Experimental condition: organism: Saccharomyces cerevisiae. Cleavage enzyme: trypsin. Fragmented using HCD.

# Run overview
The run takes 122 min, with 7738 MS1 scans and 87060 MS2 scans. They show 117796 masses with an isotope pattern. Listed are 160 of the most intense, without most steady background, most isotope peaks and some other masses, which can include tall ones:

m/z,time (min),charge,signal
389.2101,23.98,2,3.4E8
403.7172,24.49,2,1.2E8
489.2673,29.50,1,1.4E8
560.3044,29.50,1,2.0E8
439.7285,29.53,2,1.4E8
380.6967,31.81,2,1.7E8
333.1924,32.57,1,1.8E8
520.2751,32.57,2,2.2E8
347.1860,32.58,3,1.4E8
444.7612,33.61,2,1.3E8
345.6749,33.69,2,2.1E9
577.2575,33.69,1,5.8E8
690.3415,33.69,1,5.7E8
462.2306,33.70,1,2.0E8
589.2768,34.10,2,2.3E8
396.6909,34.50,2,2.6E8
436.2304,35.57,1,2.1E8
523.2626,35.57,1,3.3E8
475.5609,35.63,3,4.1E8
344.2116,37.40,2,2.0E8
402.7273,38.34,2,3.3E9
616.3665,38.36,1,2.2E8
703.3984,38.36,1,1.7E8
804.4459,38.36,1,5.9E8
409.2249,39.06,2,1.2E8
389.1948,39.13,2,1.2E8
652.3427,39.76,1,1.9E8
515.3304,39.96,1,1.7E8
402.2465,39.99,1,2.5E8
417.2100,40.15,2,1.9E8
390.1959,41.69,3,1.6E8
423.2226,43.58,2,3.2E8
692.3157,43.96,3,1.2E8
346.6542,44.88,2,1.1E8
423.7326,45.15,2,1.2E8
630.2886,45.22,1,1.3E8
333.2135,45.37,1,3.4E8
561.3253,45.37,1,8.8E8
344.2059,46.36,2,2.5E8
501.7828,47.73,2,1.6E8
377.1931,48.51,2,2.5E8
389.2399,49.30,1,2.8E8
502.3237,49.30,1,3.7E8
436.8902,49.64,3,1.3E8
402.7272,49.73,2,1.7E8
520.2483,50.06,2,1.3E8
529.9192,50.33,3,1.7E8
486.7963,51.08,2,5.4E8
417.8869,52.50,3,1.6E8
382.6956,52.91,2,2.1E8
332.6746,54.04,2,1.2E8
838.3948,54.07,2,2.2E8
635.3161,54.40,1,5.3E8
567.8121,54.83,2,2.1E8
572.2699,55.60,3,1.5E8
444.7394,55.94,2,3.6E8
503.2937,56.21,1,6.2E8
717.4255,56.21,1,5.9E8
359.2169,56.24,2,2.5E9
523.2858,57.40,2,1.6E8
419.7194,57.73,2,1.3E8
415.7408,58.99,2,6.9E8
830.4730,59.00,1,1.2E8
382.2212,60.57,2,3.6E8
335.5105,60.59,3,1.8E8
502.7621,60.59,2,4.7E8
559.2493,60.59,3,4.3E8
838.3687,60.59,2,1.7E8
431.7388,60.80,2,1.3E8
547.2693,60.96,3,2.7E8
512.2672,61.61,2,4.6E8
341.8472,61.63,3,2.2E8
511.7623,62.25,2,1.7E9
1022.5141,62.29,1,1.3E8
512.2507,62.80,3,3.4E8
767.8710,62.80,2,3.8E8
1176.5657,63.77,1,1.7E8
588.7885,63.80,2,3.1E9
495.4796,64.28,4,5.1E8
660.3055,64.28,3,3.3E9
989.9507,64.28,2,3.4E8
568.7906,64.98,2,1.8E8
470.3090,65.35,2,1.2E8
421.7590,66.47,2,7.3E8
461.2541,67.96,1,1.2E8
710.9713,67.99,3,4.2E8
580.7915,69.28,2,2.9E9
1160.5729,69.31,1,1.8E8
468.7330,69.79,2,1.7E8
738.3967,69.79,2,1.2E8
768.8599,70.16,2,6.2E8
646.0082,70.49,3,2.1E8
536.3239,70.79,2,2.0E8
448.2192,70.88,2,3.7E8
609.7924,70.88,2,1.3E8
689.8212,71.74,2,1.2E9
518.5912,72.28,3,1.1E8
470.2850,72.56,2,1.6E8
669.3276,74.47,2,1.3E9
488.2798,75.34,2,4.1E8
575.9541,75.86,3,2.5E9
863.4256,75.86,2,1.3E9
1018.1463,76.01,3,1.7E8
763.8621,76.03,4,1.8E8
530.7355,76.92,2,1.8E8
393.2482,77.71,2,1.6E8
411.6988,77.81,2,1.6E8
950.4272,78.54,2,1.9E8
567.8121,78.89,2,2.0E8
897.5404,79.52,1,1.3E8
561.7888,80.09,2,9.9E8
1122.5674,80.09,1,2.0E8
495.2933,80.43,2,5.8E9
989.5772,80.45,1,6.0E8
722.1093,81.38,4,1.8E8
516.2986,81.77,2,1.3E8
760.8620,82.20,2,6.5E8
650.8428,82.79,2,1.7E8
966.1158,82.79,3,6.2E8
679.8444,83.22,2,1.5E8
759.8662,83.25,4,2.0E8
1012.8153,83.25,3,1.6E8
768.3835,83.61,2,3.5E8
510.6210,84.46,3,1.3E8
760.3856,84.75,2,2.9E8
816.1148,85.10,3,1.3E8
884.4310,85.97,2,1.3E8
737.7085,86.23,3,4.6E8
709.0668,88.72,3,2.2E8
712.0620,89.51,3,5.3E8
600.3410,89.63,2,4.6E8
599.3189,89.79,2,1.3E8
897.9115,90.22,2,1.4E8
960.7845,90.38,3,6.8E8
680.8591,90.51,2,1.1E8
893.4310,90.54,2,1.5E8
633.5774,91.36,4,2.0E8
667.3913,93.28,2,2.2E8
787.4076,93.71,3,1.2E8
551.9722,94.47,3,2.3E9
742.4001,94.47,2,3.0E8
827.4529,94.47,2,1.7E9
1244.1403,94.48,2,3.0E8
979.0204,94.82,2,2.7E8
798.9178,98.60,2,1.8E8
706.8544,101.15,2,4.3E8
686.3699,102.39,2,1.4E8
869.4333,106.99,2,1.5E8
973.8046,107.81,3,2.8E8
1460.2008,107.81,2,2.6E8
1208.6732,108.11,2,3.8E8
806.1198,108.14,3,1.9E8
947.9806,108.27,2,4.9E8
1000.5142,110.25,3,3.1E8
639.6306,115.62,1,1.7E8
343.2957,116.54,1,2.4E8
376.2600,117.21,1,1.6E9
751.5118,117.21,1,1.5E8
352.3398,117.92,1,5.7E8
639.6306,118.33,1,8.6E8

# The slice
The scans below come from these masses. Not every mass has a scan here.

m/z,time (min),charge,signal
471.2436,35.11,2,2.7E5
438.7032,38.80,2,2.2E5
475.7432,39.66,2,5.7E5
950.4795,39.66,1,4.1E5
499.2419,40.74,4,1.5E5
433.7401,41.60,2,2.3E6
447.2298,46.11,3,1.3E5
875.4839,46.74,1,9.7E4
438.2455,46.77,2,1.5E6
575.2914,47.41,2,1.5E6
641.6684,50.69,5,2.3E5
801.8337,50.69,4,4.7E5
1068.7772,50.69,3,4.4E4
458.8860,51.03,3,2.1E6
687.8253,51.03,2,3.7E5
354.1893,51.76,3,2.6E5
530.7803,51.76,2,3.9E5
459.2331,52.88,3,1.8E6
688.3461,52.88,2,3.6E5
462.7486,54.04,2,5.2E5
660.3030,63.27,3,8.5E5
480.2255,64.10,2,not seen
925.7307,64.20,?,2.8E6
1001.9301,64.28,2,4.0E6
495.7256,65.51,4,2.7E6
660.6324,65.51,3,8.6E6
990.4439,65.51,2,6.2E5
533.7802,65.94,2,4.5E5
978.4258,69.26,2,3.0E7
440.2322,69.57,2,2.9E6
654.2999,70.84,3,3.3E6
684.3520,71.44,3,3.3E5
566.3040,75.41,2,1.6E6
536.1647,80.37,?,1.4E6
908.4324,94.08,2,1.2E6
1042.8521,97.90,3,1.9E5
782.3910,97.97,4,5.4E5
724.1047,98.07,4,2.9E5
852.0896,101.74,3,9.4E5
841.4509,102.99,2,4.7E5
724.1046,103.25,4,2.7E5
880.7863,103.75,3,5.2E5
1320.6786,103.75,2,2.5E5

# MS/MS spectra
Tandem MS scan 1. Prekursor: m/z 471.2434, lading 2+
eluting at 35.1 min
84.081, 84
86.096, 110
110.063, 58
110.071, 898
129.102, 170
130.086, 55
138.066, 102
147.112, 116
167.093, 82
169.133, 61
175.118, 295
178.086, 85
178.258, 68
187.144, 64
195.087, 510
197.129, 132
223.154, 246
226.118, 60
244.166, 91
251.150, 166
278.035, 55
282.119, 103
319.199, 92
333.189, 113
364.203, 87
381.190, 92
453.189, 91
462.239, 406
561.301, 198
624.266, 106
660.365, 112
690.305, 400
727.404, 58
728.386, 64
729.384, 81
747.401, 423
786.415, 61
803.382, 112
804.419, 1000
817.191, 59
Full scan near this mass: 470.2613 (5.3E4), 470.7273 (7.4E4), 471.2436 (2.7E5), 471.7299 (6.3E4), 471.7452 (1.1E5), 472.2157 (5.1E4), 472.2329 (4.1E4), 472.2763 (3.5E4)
Candidate peptides:
1. HGSVVEASR, 99%
Peak annotations:
110.071,imm(H)
167.093,a_2
175.118,y_1
195.087,b_2
282.119,b_3
333.189,y_3
381.190,b_4
462.239,y_4
561.301,y_5
660.365,y_6
729.384,y_7-H2O
747.401,y_7
786.415,y_8-H2O
804.419,y_8

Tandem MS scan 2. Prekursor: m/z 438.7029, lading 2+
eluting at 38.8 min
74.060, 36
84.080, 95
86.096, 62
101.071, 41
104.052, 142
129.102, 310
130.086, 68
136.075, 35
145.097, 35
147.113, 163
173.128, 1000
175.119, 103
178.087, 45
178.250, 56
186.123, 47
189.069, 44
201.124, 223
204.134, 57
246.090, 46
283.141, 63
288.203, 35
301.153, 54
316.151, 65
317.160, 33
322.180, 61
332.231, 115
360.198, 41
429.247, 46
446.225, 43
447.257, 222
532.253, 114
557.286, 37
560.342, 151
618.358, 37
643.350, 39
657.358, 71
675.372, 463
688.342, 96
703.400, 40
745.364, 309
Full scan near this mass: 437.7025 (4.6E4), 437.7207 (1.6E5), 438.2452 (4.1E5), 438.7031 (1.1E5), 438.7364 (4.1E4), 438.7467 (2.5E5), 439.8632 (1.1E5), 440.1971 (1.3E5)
Candidate peptides:
1. MGGVNNER, 98%
Peak annotations:
104.052,imm(M)
175.119,y_1
189.069,b_2
246.090,b_3
532.253,y_4
688.342,y_6
745.364,y_7

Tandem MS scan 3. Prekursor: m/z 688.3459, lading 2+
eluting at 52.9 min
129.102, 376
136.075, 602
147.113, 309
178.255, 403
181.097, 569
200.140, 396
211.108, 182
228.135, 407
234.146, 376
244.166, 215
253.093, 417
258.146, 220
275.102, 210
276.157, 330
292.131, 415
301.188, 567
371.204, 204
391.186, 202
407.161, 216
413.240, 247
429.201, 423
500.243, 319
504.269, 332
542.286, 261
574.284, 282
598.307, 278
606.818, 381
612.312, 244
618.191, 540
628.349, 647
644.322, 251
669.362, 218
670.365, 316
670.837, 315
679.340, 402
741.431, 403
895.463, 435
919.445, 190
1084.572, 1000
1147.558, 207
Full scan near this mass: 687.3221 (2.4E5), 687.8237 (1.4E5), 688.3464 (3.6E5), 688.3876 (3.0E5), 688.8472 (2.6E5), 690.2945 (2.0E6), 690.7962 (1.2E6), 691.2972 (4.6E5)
Candidate peptides:
1. YQDDLIKEHSK, 99%
Peak annotations:
129.102,y_1-H2O
136.075,imm(Y)
147.113,y_1
234.146,y_2
258.146,int. KE
275.102,b_2-NH3
292.131,b_2
371.204,y_3
407.161,b_3
500.243,y_4
598.307,y_10-NH3++
606.818,y_10++
628.349,y_5
679.340,precursor-H2O++
741.431,y_6
1084.572,y_9

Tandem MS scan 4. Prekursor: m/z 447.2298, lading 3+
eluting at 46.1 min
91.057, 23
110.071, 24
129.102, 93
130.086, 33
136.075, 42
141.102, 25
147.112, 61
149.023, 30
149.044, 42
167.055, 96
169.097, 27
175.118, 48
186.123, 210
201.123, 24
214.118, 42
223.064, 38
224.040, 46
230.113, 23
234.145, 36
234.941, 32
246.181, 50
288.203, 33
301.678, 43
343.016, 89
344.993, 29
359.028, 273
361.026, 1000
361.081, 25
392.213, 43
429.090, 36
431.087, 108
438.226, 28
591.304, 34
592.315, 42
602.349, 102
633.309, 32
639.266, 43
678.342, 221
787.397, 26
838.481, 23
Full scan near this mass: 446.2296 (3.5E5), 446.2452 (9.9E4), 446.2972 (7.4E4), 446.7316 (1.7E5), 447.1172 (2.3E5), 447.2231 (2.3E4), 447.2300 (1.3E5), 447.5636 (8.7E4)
Candidate peptides:
1. NSYHHVPLTGSK, 90%
Peak annotations:
110.071,imm(H)
129.102,y_1-H2O
130.086,y_1-NH3
136.075,imm(Y)
147.112,y_1
234.145,y_2
301.678,y_6++
392.213,y_4
602.349,y_6
639.266,b_5
838.481,y_8

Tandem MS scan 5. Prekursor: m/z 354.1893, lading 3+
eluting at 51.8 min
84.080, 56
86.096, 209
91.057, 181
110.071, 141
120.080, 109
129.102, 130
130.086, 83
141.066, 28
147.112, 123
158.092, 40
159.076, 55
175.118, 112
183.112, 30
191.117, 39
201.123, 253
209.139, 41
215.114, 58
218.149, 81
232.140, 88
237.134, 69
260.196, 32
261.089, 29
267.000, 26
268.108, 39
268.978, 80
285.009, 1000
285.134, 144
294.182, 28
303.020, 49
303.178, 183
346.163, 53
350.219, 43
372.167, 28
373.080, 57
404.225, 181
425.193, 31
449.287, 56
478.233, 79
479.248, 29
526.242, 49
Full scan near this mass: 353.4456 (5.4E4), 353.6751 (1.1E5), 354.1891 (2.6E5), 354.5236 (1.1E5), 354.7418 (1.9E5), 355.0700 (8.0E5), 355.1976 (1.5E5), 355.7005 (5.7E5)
Candidate peptides:
1. FHSATLTAGR, 99%
Peak annotations:
86.096,imm(L/I)
110.071,imm(H)
120.080,imm(F)
158.092,y_1-NH3
175.118,y_1
215.114,y_2-NH3
232.140,y_2
285.134,b_2
303.178,y_3
372.167,b_3
404.225,y_4
425.193,b_4-H2O
526.242,b_5-H2O

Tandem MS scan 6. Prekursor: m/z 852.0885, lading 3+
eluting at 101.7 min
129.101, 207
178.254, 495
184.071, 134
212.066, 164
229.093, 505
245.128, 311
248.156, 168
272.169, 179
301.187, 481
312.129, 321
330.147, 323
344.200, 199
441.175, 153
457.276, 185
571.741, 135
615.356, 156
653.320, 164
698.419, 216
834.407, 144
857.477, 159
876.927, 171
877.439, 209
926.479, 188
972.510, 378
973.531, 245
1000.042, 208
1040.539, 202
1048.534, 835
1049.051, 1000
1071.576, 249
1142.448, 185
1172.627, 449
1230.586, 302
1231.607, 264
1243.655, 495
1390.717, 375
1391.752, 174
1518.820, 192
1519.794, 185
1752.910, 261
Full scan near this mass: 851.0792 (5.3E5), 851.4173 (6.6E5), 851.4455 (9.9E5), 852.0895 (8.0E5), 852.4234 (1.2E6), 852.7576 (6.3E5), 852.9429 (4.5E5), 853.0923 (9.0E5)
Candidate peptides:
1. NNTEPFVSFQFATVDELTNKPR, 99%
Peak annotations:
212.066,b_2-NH3
229.093,b_2
245.128,int. PF
272.169,y_2
312.129,b_3-H2O
330.147,b_3
441.175,b_4-H2O
457.276,int. LTNK
615.356,y_5
857.477,y_7
926.479,y_16++
972.510,y_8
1048.534,y_18++
1071.576,y_9
1172.627,y_10
1243.655,y_11
1390.717,y_12
1518.820,y_13
1752.910,y_15

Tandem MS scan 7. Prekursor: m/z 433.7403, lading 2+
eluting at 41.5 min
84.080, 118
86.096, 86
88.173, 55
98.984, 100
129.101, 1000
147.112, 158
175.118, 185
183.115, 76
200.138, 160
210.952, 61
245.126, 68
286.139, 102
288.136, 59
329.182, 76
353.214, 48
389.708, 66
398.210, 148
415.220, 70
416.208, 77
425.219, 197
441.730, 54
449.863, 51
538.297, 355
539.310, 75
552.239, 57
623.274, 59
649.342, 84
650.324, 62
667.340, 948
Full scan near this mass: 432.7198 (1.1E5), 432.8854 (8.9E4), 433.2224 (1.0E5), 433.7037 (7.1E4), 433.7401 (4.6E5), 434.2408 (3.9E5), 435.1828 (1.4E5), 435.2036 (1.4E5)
Candidate peptides:
1. AKEIYSR, 95%
Peak annotations:
84.080,imm(K-NH3)
86.096,imm(L/I)
175.118,y_1
183.115,b_2-NH3
200.138,b_2
245.126,y_2-NH3
329.182,b_3
389.708,y_6-NH3++
538.297,y_4
667.340,y_5

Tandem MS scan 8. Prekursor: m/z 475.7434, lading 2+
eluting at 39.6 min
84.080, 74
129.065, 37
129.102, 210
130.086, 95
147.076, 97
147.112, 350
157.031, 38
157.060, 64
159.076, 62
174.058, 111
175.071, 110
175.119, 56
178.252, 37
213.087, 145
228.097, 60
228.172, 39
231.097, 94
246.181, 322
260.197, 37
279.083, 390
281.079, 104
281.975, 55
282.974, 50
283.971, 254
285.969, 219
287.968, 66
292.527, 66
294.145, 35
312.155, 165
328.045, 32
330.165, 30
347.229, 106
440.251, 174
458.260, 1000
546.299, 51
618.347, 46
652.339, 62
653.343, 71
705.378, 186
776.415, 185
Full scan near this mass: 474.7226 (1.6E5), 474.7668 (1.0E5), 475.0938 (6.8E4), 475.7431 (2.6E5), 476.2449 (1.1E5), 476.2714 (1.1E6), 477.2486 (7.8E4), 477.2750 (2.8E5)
Candidate peptides:
1. SSASEQTLK, 99%
Peak annotations:
84.080,imm(K-NH3)
129.102,y_1-H2O
130.086,y_1-NH3
147.076,a_2
147.112,y_1
157.060,b_2-H2O
175.071,b_2
228.097,b_3-H2O
260.197,y_2
618.347,y_5
705.378,y_6
776.415,y_7

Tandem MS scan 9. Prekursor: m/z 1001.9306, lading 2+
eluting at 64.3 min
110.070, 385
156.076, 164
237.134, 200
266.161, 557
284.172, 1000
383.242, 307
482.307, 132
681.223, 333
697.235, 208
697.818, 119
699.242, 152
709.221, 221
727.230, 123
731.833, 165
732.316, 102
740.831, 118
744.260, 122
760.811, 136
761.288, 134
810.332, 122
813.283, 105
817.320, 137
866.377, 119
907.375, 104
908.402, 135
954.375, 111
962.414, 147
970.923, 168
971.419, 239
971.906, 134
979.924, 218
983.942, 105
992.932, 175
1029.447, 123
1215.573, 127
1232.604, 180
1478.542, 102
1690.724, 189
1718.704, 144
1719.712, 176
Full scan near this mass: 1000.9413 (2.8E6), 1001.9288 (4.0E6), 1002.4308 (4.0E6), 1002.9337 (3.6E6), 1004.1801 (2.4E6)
Candidate peptides:
1. ADYESHNLYTC[Propionamide]EVVHK plus an aluminium ion in place of three protons (+23.958 Da), site not determined, 40%
Peak annotations:
110.070,imm(H)
266.161,y_2-H2O
284.172,y_2
383.242,y_3
482.307,y_4
709.221,b_6-H2O
727.230,b_6
761.288,b_12++
992.932,precursor-H2O++
1719.712,b_14

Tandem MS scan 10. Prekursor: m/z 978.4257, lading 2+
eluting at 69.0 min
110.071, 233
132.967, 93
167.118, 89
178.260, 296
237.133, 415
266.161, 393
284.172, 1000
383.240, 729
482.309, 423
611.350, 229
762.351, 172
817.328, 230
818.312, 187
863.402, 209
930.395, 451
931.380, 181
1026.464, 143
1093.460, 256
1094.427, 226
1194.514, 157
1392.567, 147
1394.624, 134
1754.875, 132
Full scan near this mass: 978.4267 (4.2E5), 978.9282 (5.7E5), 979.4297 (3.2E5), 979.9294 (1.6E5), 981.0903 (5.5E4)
Candidate peptides:
1. ADYESHNLYTC[+47.9847]EVVHK, 40%
Peak annotations:
110.071,imm(H)
237.133,int. VH
266.161,y_2-H2O
284.172,y_2
383.240,y_3
482.309,y_4
611.350,y_5
762.351,y_6
863.402,y_7
930.395,b_8
1026.464,y_8
1093.460,b_9
1194.514,b_10

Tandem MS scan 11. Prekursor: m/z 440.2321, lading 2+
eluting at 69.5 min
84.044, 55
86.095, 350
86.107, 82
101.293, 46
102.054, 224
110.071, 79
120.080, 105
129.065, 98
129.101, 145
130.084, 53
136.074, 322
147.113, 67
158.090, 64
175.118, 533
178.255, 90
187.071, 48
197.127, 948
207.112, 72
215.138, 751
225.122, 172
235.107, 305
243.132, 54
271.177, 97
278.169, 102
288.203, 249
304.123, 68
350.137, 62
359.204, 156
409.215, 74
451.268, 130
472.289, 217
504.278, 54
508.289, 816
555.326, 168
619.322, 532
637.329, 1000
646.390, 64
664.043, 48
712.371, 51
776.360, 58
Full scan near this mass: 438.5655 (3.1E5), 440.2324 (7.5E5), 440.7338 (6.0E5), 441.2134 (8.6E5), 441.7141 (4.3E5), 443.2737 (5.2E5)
Candidate peptides:
1. EIEGYLR, 98%
Peak annotations:
84.044,imm(E-H2O)
86.095,imm(L/I)
102.054,a_1
136.074,imm(Y)
158.090,y_1-NH3
175.118,y_1
187.071,int. EG
215.138,a_2
225.122,b_2-H2O
243.132,b_2
271.177,y_2-NH3
288.203,y_2
350.137,int. EGY
451.268,y_3
508.289,y_4
619.322,y_5-H2O
637.329,y_5

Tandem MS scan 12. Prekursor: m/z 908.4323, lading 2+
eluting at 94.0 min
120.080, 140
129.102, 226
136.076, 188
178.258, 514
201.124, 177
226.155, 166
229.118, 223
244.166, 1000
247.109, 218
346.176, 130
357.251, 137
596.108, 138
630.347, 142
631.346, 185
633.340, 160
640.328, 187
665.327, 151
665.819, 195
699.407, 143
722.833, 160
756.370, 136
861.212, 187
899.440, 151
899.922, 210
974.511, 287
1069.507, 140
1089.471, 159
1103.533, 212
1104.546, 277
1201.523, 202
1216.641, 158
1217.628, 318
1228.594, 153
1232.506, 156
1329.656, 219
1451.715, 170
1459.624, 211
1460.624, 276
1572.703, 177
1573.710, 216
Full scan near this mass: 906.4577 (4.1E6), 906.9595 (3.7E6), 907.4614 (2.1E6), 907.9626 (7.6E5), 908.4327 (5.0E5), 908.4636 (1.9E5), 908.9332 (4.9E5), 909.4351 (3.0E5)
Candidate peptides:
1. [Gln->pyro-Glu]-QFIDTGGDYHDLNLPK, 90%
Peak annotations:
120.080,imm(F)
129.102,y_1-H2O
136.076,imm(Y)
226.155,y_2-H2O
244.166,y_2
357.251,y_3
665.327,y_12++
699.407,y_6
722.833,y_13++
899.440,precursor-H2O++
899.922,precursor-NH3++
1228.594,y_11
1232.506,b_11
1329.656,y_12
1459.624,b_13
1460.624,b_13 M+1
1572.703,b_14
1573.710,b_14 M+1

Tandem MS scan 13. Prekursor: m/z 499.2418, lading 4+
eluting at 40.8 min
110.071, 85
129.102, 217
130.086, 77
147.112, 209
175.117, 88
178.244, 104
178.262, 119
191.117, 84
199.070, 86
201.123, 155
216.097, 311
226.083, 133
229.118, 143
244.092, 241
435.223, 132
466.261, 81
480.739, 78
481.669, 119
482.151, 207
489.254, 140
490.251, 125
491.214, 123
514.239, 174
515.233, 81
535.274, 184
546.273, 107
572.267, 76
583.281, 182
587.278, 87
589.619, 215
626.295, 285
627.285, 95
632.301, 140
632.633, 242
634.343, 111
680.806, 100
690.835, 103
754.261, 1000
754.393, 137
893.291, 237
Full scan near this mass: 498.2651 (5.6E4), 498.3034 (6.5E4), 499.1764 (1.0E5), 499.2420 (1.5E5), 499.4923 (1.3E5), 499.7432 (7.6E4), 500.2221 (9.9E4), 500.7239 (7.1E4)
Candidate peptides:
1. VEEKEHVENEHVTESAK, 90%
Peak annotations:
110.071,imm(H)
129.102,y_1-H2O
130.086,y_1-NH3
147.112,y_1
201.123,a_2
229.118,b_2
535.274,y_5
546.273,y_14+++
572.267,y_10++
632.301,y_16+++
632.633,y_16+++ M+1
634.343,y_6
680.806,b_11++

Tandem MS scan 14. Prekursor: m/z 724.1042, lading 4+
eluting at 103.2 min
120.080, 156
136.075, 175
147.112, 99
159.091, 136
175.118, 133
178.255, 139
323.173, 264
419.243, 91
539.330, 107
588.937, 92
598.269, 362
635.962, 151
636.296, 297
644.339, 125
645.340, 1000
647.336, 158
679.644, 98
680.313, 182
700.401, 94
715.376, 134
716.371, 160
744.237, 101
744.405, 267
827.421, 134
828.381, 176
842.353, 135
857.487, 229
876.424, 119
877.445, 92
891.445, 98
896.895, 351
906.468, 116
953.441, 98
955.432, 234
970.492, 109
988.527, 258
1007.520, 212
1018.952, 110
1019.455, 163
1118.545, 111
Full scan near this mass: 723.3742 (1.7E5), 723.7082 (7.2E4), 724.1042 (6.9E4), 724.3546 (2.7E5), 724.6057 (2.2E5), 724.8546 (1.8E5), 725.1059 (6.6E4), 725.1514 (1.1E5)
Candidate peptides:
1. TM[Oxidation]NHNDLIWVHDYHLMLVPEMLR, 99%
Peak annotations:
136.075,imm(Y)
159.091,imm(W)
175.118,y_1
323.173,y_5++
419.243,y_3
598.269,b_14+++
635.962,b_15+++
636.296,b_15+++ M+1
645.340,y_5
679.644,b_16+++
680.313,b_11-H2O++
744.405,y_6
827.421,y_13++
828.381,b_13++
842.353,b_7
857.487,y_7
896.895,b_14++
953.441,b_15++
955.432,b_8
988.527,y_8
1018.952,b_16++
1019.455,b_16++ M+1

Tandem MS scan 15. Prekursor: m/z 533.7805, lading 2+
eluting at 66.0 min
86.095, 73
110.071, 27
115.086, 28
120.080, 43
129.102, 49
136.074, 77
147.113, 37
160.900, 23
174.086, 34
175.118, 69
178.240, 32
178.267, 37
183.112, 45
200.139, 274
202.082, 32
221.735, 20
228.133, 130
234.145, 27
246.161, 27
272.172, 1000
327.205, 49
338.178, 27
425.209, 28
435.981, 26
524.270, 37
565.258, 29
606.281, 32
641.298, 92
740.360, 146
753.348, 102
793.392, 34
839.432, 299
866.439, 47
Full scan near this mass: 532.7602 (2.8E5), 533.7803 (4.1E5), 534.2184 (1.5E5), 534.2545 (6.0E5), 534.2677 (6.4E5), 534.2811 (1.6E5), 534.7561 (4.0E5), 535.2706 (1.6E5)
Candidate peptides:
1. NIVVTDSYR, 99%
Peak annotations:
86.095,imm(L/I)
136.074,imm(Y)
175.118,y_1
200.139,a_2
228.133,b_2
327.205,b_3
338.178,y_2
425.209,y_3
641.298,y_5
740.360,y_6
839.432,y_7

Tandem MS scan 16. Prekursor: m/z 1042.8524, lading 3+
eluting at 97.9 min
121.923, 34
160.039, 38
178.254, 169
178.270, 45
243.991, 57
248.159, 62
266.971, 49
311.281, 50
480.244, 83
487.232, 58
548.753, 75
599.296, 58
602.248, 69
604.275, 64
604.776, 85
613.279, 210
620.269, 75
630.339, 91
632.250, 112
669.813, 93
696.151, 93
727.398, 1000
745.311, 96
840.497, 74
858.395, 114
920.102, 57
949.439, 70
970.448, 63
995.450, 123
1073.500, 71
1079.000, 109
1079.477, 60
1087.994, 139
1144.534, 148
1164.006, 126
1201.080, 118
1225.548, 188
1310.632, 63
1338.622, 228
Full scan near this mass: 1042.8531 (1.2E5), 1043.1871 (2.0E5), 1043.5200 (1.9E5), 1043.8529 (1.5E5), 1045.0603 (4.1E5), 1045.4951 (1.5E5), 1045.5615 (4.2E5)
Candidate peptides:
1. TNERDEIHTELPNFQDSFLIPPGVETK, 90%
Peak annotations:
248.159,y_2
480.244,int. PPGVE
487.232,int. PNFQ
548.753,b_9++
604.275,b_10-H2O++
604.776,b_10-H2O++ M+1
613.279,b_10++
630.339,y_6
669.813,b_11++
727.398,y_7
745.311,b_6
840.497,y_8
858.395,b_7
970.448,b_16++
995.450,b_8
1079.000,b_18-NH3++
1079.477,b_9-NH3
1225.548,b_10
1310.632,a_11
1338.622,b_11

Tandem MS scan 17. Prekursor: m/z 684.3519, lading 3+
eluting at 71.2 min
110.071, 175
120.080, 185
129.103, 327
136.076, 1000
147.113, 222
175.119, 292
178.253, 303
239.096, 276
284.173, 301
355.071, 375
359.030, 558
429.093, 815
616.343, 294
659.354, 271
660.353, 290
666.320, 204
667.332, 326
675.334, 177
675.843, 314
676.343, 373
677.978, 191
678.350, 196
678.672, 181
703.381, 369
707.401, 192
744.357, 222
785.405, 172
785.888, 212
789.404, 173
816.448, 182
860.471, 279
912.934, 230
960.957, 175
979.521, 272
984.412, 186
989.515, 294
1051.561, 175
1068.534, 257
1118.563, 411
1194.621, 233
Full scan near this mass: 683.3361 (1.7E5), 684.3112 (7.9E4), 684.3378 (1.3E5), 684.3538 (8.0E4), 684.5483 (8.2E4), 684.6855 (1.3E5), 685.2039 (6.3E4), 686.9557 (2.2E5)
Candidate peptides:
1. GSKEDNLIASGYLSPEKSR, 90%
Peak annotations:
136.076,imm(Y)
175.119,y_1
616.343,y_5
666.320,b_13-NH3++
678.350,precursor-H2O+++
678.672,precursor-NH3+++
703.381,y_6
744.357,b_7
816.448,y_7
979.521,y_8
1194.621,y_11

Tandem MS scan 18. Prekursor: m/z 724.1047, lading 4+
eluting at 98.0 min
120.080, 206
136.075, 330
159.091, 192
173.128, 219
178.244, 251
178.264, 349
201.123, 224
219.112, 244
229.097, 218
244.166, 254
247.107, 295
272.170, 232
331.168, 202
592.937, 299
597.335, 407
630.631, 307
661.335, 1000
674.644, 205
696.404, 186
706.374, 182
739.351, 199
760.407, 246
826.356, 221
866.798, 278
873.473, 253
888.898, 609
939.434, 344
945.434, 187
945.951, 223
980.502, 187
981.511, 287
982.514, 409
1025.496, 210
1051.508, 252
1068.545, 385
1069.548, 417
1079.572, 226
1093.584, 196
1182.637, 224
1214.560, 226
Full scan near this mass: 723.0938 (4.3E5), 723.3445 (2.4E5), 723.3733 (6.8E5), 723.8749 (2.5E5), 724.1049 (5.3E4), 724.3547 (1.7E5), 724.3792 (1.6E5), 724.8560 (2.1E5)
Candidate peptides:
1. TMNHNDLIWVHDYHLMLVPEM[Oxidation]LR, 90%
Peak annotations:
136.075,imm(Y)
159.091,imm(W)
331.168,y_5++
592.937,b_14+++
597.335,y_5-CH4SO
630.631,b_15+++
661.335,y_5
696.404,y_6-CH4SO
760.407,y_6
826.356,b_7
873.473,y_7
888.898,b_14++
939.434,b_8
945.434,b_15++

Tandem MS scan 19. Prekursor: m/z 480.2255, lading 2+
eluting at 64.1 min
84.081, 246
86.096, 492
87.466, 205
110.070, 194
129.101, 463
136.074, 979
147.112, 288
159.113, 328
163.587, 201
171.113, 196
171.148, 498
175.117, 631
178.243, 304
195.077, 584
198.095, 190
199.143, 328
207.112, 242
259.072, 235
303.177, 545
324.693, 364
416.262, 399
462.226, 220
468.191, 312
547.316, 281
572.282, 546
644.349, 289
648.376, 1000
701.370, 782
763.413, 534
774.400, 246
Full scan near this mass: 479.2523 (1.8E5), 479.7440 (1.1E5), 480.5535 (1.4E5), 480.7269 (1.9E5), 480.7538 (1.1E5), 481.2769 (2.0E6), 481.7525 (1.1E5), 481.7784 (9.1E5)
Candidate peptides:
1. [Gln->pyro-Glu]-QM[Oxidation]GPMIQR, 99%
Peak annotations:
86.096,imm(L/I)
175.117,y_1
259.072,b_2
303.177,y_2
416.262,y_3
644.349,y_5
701.370,y_6

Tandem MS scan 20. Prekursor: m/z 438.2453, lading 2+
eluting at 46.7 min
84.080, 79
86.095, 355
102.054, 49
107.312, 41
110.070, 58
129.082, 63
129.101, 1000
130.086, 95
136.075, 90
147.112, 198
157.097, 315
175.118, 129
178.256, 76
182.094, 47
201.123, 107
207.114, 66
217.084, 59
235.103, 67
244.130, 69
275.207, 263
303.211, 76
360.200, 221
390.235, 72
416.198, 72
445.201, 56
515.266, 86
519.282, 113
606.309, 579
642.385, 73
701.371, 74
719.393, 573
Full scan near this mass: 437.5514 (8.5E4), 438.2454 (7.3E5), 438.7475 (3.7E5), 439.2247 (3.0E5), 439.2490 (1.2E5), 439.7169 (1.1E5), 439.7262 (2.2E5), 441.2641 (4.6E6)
Candidate peptides:
1. GVLSEDKK, 99%
Peak annotations:
84.080,imm(K-NH3)
86.095,imm(L/I)
102.054,imm(E)
129.101,a_2
130.086,y_1-NH3
147.112,y_1
157.097,b_2
201.123,int. LS
217.084,int. SE
244.130,int. DK
275.207,y_2
360.200,y_6++
390.235,y_3
519.282,y_4
606.309,y_5
719.393,y_6

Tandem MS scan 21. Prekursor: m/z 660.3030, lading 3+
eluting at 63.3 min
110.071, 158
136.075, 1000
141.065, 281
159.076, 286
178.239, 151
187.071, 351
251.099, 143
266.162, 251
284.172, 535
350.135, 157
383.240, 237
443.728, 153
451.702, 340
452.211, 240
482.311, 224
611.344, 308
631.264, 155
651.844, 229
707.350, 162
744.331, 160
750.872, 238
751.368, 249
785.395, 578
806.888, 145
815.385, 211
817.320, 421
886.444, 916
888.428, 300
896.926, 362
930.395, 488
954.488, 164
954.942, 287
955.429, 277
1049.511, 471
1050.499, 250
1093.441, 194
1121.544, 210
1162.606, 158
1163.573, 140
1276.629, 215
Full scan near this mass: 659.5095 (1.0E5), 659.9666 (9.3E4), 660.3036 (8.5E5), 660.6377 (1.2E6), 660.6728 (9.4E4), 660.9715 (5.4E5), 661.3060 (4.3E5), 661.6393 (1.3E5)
Candidate peptides:
1. ADYESHNLYTC[+71.0371]EVVHK, 90%
Peak annotations:
110.071,imm(H)
136.075,imm(Y)
159.076,a_2
187.071,b_2
266.162,y_2-H2O
284.172,y_2
350.135,b_3
383.240,y_3
443.728,y_7++
482.311,y_4
611.344,y_5
707.350,y_11++
750.872,y_12++
751.368,y_12++ M+1
785.395,y_6
806.888,y_13-NH3++
815.385,y_13++
817.320,b_7
886.444,y_7
896.926,y_14++
930.395,b_8
1049.511,y_8
1093.441,b_9
1162.606,y_9
1276.629,y_10

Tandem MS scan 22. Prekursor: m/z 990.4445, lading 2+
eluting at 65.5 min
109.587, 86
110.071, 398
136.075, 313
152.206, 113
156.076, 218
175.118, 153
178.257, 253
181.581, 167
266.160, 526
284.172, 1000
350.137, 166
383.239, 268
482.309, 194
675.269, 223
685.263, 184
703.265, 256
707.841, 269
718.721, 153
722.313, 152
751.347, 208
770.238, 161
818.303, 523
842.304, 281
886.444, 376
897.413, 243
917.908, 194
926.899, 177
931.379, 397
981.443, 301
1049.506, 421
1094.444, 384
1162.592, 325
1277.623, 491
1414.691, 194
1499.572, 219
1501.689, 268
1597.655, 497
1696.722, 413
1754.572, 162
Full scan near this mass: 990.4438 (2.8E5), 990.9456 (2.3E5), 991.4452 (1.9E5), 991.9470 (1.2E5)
Compared with scan 21, the neutral mass is about 0.99 Da heavier. Recurring here: that scan's b_3, y_2, y_3, y_4, y_7, y_8 and y_9. Moved by the same mass, divided by the ion's charge: that scan's b_7 to 818.303, b_8 to 931.379, b_9 to 1094.444, y_10 to 1277.623, y_11++ to 707.841.
Candidate peptides:
1. ADYESHN[+0.9840]LYTC[+71.0371]EVVHK, 90%
Peak annotations:
110.071,imm(H)
136.075,imm(Y)
266.160,y_2-H2O
284.172,y_2
350.137,b_3
383.239,y_3
482.309,y_4
675.269,a_6
685.263,b_11++
703.265,b_6
707.841,y_11++
751.347,y_12++
818.303,b_7
886.444,y_7
897.413,y_14++
931.379,b_8
981.443,precursor-H2O++
1049.506,y_8
1094.444,b_9
1162.592,y_9
1277.623,y_10
1414.691,y_11
1501.689,y_12
1597.655,b_13
1696.722,b_14

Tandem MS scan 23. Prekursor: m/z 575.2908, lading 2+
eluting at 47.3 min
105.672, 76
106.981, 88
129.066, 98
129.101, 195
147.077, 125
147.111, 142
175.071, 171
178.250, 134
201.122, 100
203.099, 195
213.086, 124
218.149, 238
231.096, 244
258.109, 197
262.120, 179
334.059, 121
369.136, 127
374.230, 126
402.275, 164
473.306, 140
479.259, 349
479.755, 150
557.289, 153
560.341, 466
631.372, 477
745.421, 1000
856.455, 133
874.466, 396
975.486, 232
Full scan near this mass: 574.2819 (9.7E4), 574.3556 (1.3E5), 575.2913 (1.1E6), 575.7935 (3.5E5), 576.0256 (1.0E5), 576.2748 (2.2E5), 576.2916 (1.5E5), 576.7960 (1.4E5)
Candidate peptides:
1. SSTENASAAIAK, 99%
Peak annotations:
129.101,y_1-H2O
147.077,a_2
147.111,y_1
175.071,b_2
201.122,y_2-NH3
213.086,int. TE-H2O
218.149,y_2
231.096,int. TE
258.109,b_3-H2O
402.275,y_4
473.306,y_5
479.259,y_10-H2O++
479.755,y_10-NH3++
560.341,y_6
631.372,y_7
745.421,y_8
856.455,y_9-H2O
874.466,y_9

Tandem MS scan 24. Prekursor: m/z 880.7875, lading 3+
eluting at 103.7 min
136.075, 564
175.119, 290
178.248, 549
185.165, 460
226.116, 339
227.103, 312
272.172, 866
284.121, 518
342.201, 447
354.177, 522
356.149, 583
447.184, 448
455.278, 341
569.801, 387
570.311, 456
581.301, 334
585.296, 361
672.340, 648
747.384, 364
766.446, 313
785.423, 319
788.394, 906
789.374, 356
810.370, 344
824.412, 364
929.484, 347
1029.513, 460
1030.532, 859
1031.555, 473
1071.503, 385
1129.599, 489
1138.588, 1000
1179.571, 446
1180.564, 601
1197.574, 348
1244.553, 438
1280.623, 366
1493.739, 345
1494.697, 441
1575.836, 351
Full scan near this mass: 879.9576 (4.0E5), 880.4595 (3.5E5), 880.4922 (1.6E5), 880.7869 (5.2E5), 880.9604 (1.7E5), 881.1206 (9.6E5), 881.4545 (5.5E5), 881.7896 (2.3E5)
Candidate peptides:
1. LVELLVTSEYPEEPQQLSYFQK, 90%
Peak annotations:
136.075,imm(Y)
185.165,a_2
342.201,b_3
354.177,int. PQQ
356.149,int. PEE
455.278,b_4
569.801,y_9++
585.296,y_4
672.340,y_5
785.423,y_6
1129.599,b_10-H2O
1138.588,y_9
1493.739,y_12

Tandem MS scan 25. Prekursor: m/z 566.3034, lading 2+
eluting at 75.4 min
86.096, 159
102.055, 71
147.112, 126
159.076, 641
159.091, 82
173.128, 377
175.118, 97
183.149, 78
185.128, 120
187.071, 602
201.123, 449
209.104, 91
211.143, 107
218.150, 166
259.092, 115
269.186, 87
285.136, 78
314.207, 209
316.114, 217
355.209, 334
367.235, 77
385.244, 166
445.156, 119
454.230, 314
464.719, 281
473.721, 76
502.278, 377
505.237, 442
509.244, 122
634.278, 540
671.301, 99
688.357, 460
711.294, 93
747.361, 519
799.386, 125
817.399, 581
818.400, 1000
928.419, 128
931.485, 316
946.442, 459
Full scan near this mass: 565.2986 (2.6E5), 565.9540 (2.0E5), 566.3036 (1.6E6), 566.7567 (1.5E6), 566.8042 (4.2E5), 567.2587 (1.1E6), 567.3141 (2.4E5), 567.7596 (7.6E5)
Candidate peptides:
1. SLIALEGGSER, 99%
Peak annotations:
86.096,imm(L/I)
102.055,imm(E)
159.076,int. EG-CO
173.128,a_2
175.118,y_1
185.128,int. IA
187.071,int. EG
201.123,b_2
314.207,b_3
367.235,b_4-H2O
385.244,b_4
505.237,y_5
634.278,y_6
747.361,y_7
818.400,y_8
931.485,y_9

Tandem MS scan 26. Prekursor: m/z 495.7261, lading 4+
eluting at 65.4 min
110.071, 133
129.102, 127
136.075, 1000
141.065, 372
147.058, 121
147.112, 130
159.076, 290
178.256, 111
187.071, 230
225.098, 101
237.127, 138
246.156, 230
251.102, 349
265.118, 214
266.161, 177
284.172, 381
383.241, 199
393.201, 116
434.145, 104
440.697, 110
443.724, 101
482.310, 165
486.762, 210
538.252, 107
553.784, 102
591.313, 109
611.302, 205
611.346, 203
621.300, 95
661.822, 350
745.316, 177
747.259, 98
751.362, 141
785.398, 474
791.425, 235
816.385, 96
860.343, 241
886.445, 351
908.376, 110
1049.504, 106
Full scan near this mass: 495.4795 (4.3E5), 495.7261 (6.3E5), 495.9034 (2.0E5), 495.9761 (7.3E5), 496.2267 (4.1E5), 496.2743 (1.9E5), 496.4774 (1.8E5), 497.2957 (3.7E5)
The same neutral mass as scan 22, at another charge and at about the same time. Recurring here: that scan's y_2, y_3, y_4, y_7, y_8 and y_12++.
Candidate peptides:
1. ADYESHN[+0.9840]LYTC[+71.0371]EVVHK, 85%
Peak annotations:
110.071,imm(H)
129.102,y_1-H2O
136.075,imm(Y)
147.112,y_1
159.076,a_2
187.071,b_2
225.098,int. SH
265.118,int. YT
266.161,y_2-H2O
284.172,y_2
383.241,y_3
393.201,y_6++
443.724,y_7++
482.310,y_4
611.346,y_5
751.362,y_12++
785.398,y_6
886.445,y_7
908.376,b_15-H2O++
1049.504,y_8

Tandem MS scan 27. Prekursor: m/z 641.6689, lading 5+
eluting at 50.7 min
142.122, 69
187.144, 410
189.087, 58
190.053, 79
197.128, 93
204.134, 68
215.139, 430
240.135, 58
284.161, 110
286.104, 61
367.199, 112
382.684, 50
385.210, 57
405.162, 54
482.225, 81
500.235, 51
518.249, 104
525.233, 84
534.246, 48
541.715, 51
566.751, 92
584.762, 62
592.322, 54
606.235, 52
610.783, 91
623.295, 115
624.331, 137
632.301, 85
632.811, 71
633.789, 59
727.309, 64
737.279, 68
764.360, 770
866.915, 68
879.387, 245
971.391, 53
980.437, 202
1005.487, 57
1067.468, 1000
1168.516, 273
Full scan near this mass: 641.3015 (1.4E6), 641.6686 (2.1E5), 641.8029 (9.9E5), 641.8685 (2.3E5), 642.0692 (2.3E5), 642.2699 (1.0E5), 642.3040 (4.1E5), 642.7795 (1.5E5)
Candidate peptides:
1. EKPNTFEQDKEGEQADEEEDEGDNEHR, 60%
Peak annotations:
240.135,b_2-H2O
541.715,y_9-H2O++
606.235,y_10-H2O++
727.309,y_6
737.279,y_12++
971.391,y_8
Apparently also in the isolation window: ITSTDPNADYGK/2 at m/z 641.30, with y_2 204.134, b_2 215.139, y_3 367.199, y_4 482.225, b_5 518.249, y_7 764.360, y_8 879.387, y_9 980.437, y_10 1067.468, y_11 1168.516

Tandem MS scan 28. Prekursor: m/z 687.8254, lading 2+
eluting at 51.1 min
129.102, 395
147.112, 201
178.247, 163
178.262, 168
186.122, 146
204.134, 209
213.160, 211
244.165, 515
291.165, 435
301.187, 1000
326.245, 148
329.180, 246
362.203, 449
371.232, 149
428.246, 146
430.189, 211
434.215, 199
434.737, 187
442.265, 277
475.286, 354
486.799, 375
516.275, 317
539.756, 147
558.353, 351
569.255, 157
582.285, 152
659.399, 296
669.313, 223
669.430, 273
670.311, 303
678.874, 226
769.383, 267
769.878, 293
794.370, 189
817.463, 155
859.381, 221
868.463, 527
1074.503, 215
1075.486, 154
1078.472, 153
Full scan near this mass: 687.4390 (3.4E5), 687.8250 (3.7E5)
Candidate peptides:
1. APQHFYN[Deamidated]SQPGK, 98%
Peak annotations:
129.102,y_1-H2O
147.112,y_1
186.122,y_2-H2O
204.134,y_2
301.187,y_3
430.189,b_7++
434.215,b_4
516.275,y_5
539.756,y_9++
794.370,y_7
859.381,b_7

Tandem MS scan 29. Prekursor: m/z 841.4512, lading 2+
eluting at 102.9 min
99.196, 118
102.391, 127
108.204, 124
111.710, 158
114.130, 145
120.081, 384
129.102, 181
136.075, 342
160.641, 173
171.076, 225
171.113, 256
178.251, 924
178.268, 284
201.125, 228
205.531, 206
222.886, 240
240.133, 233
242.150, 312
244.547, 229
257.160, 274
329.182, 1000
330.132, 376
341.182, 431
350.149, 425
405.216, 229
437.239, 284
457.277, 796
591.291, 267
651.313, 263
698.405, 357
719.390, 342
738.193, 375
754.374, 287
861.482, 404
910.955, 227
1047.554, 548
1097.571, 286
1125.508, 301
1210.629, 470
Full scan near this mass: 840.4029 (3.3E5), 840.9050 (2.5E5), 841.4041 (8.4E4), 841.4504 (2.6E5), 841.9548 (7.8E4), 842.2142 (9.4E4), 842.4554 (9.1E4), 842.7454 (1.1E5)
Candidate peptides:
1. AVAYWKTLKTDEGAK as its M+1 isotope, 55%
2. GITSLYWYLQRPGK, 20%
Peak annotations (top candidate):
129.102,y_1-H2O
136.075,imm(Y)
171.113,b_2
201.125,y_2-NH3
242.150,b_3
257.160,y_3-H2O
405.216,b_4
591.291,b_5
719.390,b_6
861.482,y_8

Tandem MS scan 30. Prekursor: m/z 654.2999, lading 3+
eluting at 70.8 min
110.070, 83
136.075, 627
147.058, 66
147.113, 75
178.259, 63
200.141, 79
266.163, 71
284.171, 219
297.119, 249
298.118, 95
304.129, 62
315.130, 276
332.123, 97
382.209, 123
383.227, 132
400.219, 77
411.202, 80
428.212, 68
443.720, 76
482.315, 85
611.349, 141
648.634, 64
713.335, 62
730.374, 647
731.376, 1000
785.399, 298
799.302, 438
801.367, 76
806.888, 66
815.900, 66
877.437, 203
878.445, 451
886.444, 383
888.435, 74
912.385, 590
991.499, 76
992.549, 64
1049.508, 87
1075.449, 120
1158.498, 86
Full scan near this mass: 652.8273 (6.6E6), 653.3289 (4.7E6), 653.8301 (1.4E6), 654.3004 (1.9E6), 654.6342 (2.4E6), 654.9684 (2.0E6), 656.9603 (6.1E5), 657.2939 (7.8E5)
Candidate peptides:
1. AD[-18.0106]YESHNLYTC[+71.0371]EVVHK, 20%
2. ADYE[-18.0106]SHNLYTC[+71.0371]EVVHK, 10%
3. ADYES[-18.0106]HNLYTC[+71.0371]EVVHK, 10%
Peak annotations (top candidate):
110.070,imm(H)
136.075,imm(Y)
147.113,y_1
266.163,y_2-H2O
284.171,y_2
304.129,a_3
332.123,b_3
443.720,y_7++
482.315,y_4
611.349,y_5
785.399,y_6
799.302,b_7
886.444,y_7
912.385,b_8
1049.508,y_8
1075.449,b_9
1158.498,b_10-H2O

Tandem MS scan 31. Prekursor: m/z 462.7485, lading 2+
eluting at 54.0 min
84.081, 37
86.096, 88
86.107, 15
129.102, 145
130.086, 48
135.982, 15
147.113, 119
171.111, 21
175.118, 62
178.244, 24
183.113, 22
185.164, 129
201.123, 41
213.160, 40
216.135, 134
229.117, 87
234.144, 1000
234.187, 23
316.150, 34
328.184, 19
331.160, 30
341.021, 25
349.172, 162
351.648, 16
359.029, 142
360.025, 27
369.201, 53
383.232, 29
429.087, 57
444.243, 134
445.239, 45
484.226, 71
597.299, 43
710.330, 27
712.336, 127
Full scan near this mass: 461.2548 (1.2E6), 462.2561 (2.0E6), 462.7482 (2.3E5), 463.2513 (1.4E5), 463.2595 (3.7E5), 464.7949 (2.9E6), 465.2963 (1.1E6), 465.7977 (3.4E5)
Candidate peptides:
1. LVDIN[Deamidated]GHR, 99%
Peak annotations:
86.096,imm(L/I)
175.118,y_1
185.164,a_2
213.160,b_2
328.184,b_3
369.201,y_3
484.226,y_4
597.299,y_5
712.336,y_6

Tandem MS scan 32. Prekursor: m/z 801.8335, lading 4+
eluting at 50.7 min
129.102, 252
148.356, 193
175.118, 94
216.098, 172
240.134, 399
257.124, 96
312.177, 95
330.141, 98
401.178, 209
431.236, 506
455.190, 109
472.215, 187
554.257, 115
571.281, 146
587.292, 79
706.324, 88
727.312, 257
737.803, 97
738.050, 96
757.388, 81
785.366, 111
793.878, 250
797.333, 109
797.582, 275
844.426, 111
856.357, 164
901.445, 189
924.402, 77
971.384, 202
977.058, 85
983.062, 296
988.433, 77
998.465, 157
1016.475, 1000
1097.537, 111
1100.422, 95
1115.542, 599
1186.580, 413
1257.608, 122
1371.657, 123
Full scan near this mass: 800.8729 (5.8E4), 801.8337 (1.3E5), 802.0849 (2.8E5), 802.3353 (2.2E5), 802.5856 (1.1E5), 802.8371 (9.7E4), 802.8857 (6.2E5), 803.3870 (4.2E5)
Candidate peptides:
1. EKPNTFEQDKEGEQADEEEDEGDNEHR, 90%
Peak annotations:
175.118,y_1
240.134,b_2-H2O
312.177,y_2
554.257,b_14+++
727.312,y_6
797.333,precursor-H2O++++
797.582,precursor-NH3++++
856.357,y_7
971.384,y_8
983.062,y_25+++
988.433,b_17++
1100.422,y_9

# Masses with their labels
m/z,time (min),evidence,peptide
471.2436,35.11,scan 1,HGSVVEASR
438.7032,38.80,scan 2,MGGVNNER
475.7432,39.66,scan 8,SSASEQTLK
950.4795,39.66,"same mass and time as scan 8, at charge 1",SSASEQTLK
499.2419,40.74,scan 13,VEEKEHVENEHVTESAK
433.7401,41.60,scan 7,AKEIYSR
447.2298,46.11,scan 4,NSYHHVPLTGSK
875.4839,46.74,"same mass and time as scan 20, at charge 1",GVLSEDKK
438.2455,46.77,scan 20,GVLSEDKK
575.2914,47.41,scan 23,SSTENASAAIAK
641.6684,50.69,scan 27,EKPNTFEQDKEGEQADEEEDEGDNEHR (uncertain)
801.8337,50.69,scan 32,EKPNTFEQDKEGEQADEEEDEGDNEHR
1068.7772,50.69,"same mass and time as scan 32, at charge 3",EKPNTFEQDKEGEQADEEEDEGDNEHR
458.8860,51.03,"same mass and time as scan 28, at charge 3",APQHFYN[Deamidated]SQPGK
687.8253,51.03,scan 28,APQHFYN[Deamidated]SQPGK
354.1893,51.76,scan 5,FHSATLTAGR
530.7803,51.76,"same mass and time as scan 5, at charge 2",FHSATLTAGR
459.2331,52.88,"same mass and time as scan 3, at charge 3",YQDDLIKEHSK
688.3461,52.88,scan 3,YQDDLIKEHSK
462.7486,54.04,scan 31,LVDIN[Deamidated]GHR
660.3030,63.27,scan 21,ADYESHNLYTC[+71.0371]EVVHK
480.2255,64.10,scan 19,[Gln->pyro-Glu]-QM[Oxidation]GPMIQR
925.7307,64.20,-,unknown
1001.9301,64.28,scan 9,ADYESHNLYTC[Propionamide]EVVHK + an aluminium ion in place of three protons (+23.958 Da) (site open) (only a guess)
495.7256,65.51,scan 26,ADYESHN[+0.9840]LYTC[+71.0371]EVVHK
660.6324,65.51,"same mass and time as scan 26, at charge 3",ADYESHN[+0.9840]LYTC[+71.0371]EVVHK
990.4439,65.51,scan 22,ADYESHN[+0.9840]LYTC[+71.0371]EVVHK
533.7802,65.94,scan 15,NIVVTDSYR
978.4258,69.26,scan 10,ADYESHNLYTC[+47.9847]EVVHK (only a guess)
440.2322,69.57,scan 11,EIEGYLR
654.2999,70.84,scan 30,AD[-18.0106]YESHNLYTC[+71.0371]EVVHK (only a guess)
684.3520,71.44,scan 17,GSKEDNLIASGYLSPEKSR
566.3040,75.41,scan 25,SLIALEGGSER
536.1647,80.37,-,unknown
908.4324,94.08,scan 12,[Gln->pyro-Glu]-QFIDTGGDYHDLNLPK
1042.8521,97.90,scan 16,TNERDEIHTELPNFQDSFLIPPGVETK
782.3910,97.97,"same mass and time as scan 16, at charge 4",TNERDEIHTELPNFQDSFLIPPGVETK
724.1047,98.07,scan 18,TMNHNDLIWVHDYHLMLVPEM[Oxidation]LR
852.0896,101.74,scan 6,NNTEPFVSFQFATVDELTNKPR
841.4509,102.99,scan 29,AVAYWKTLKTDEGAK as its M+1 isotope (uncertain)
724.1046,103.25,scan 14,TM[Oxidation]NHNDLIWVHDYHLMLVPEMLR
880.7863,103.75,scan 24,LVELLVTSEYPEEPQQLSYFQK
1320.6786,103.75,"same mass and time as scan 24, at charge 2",LVELLVTSEYPEEPQQLSYFQK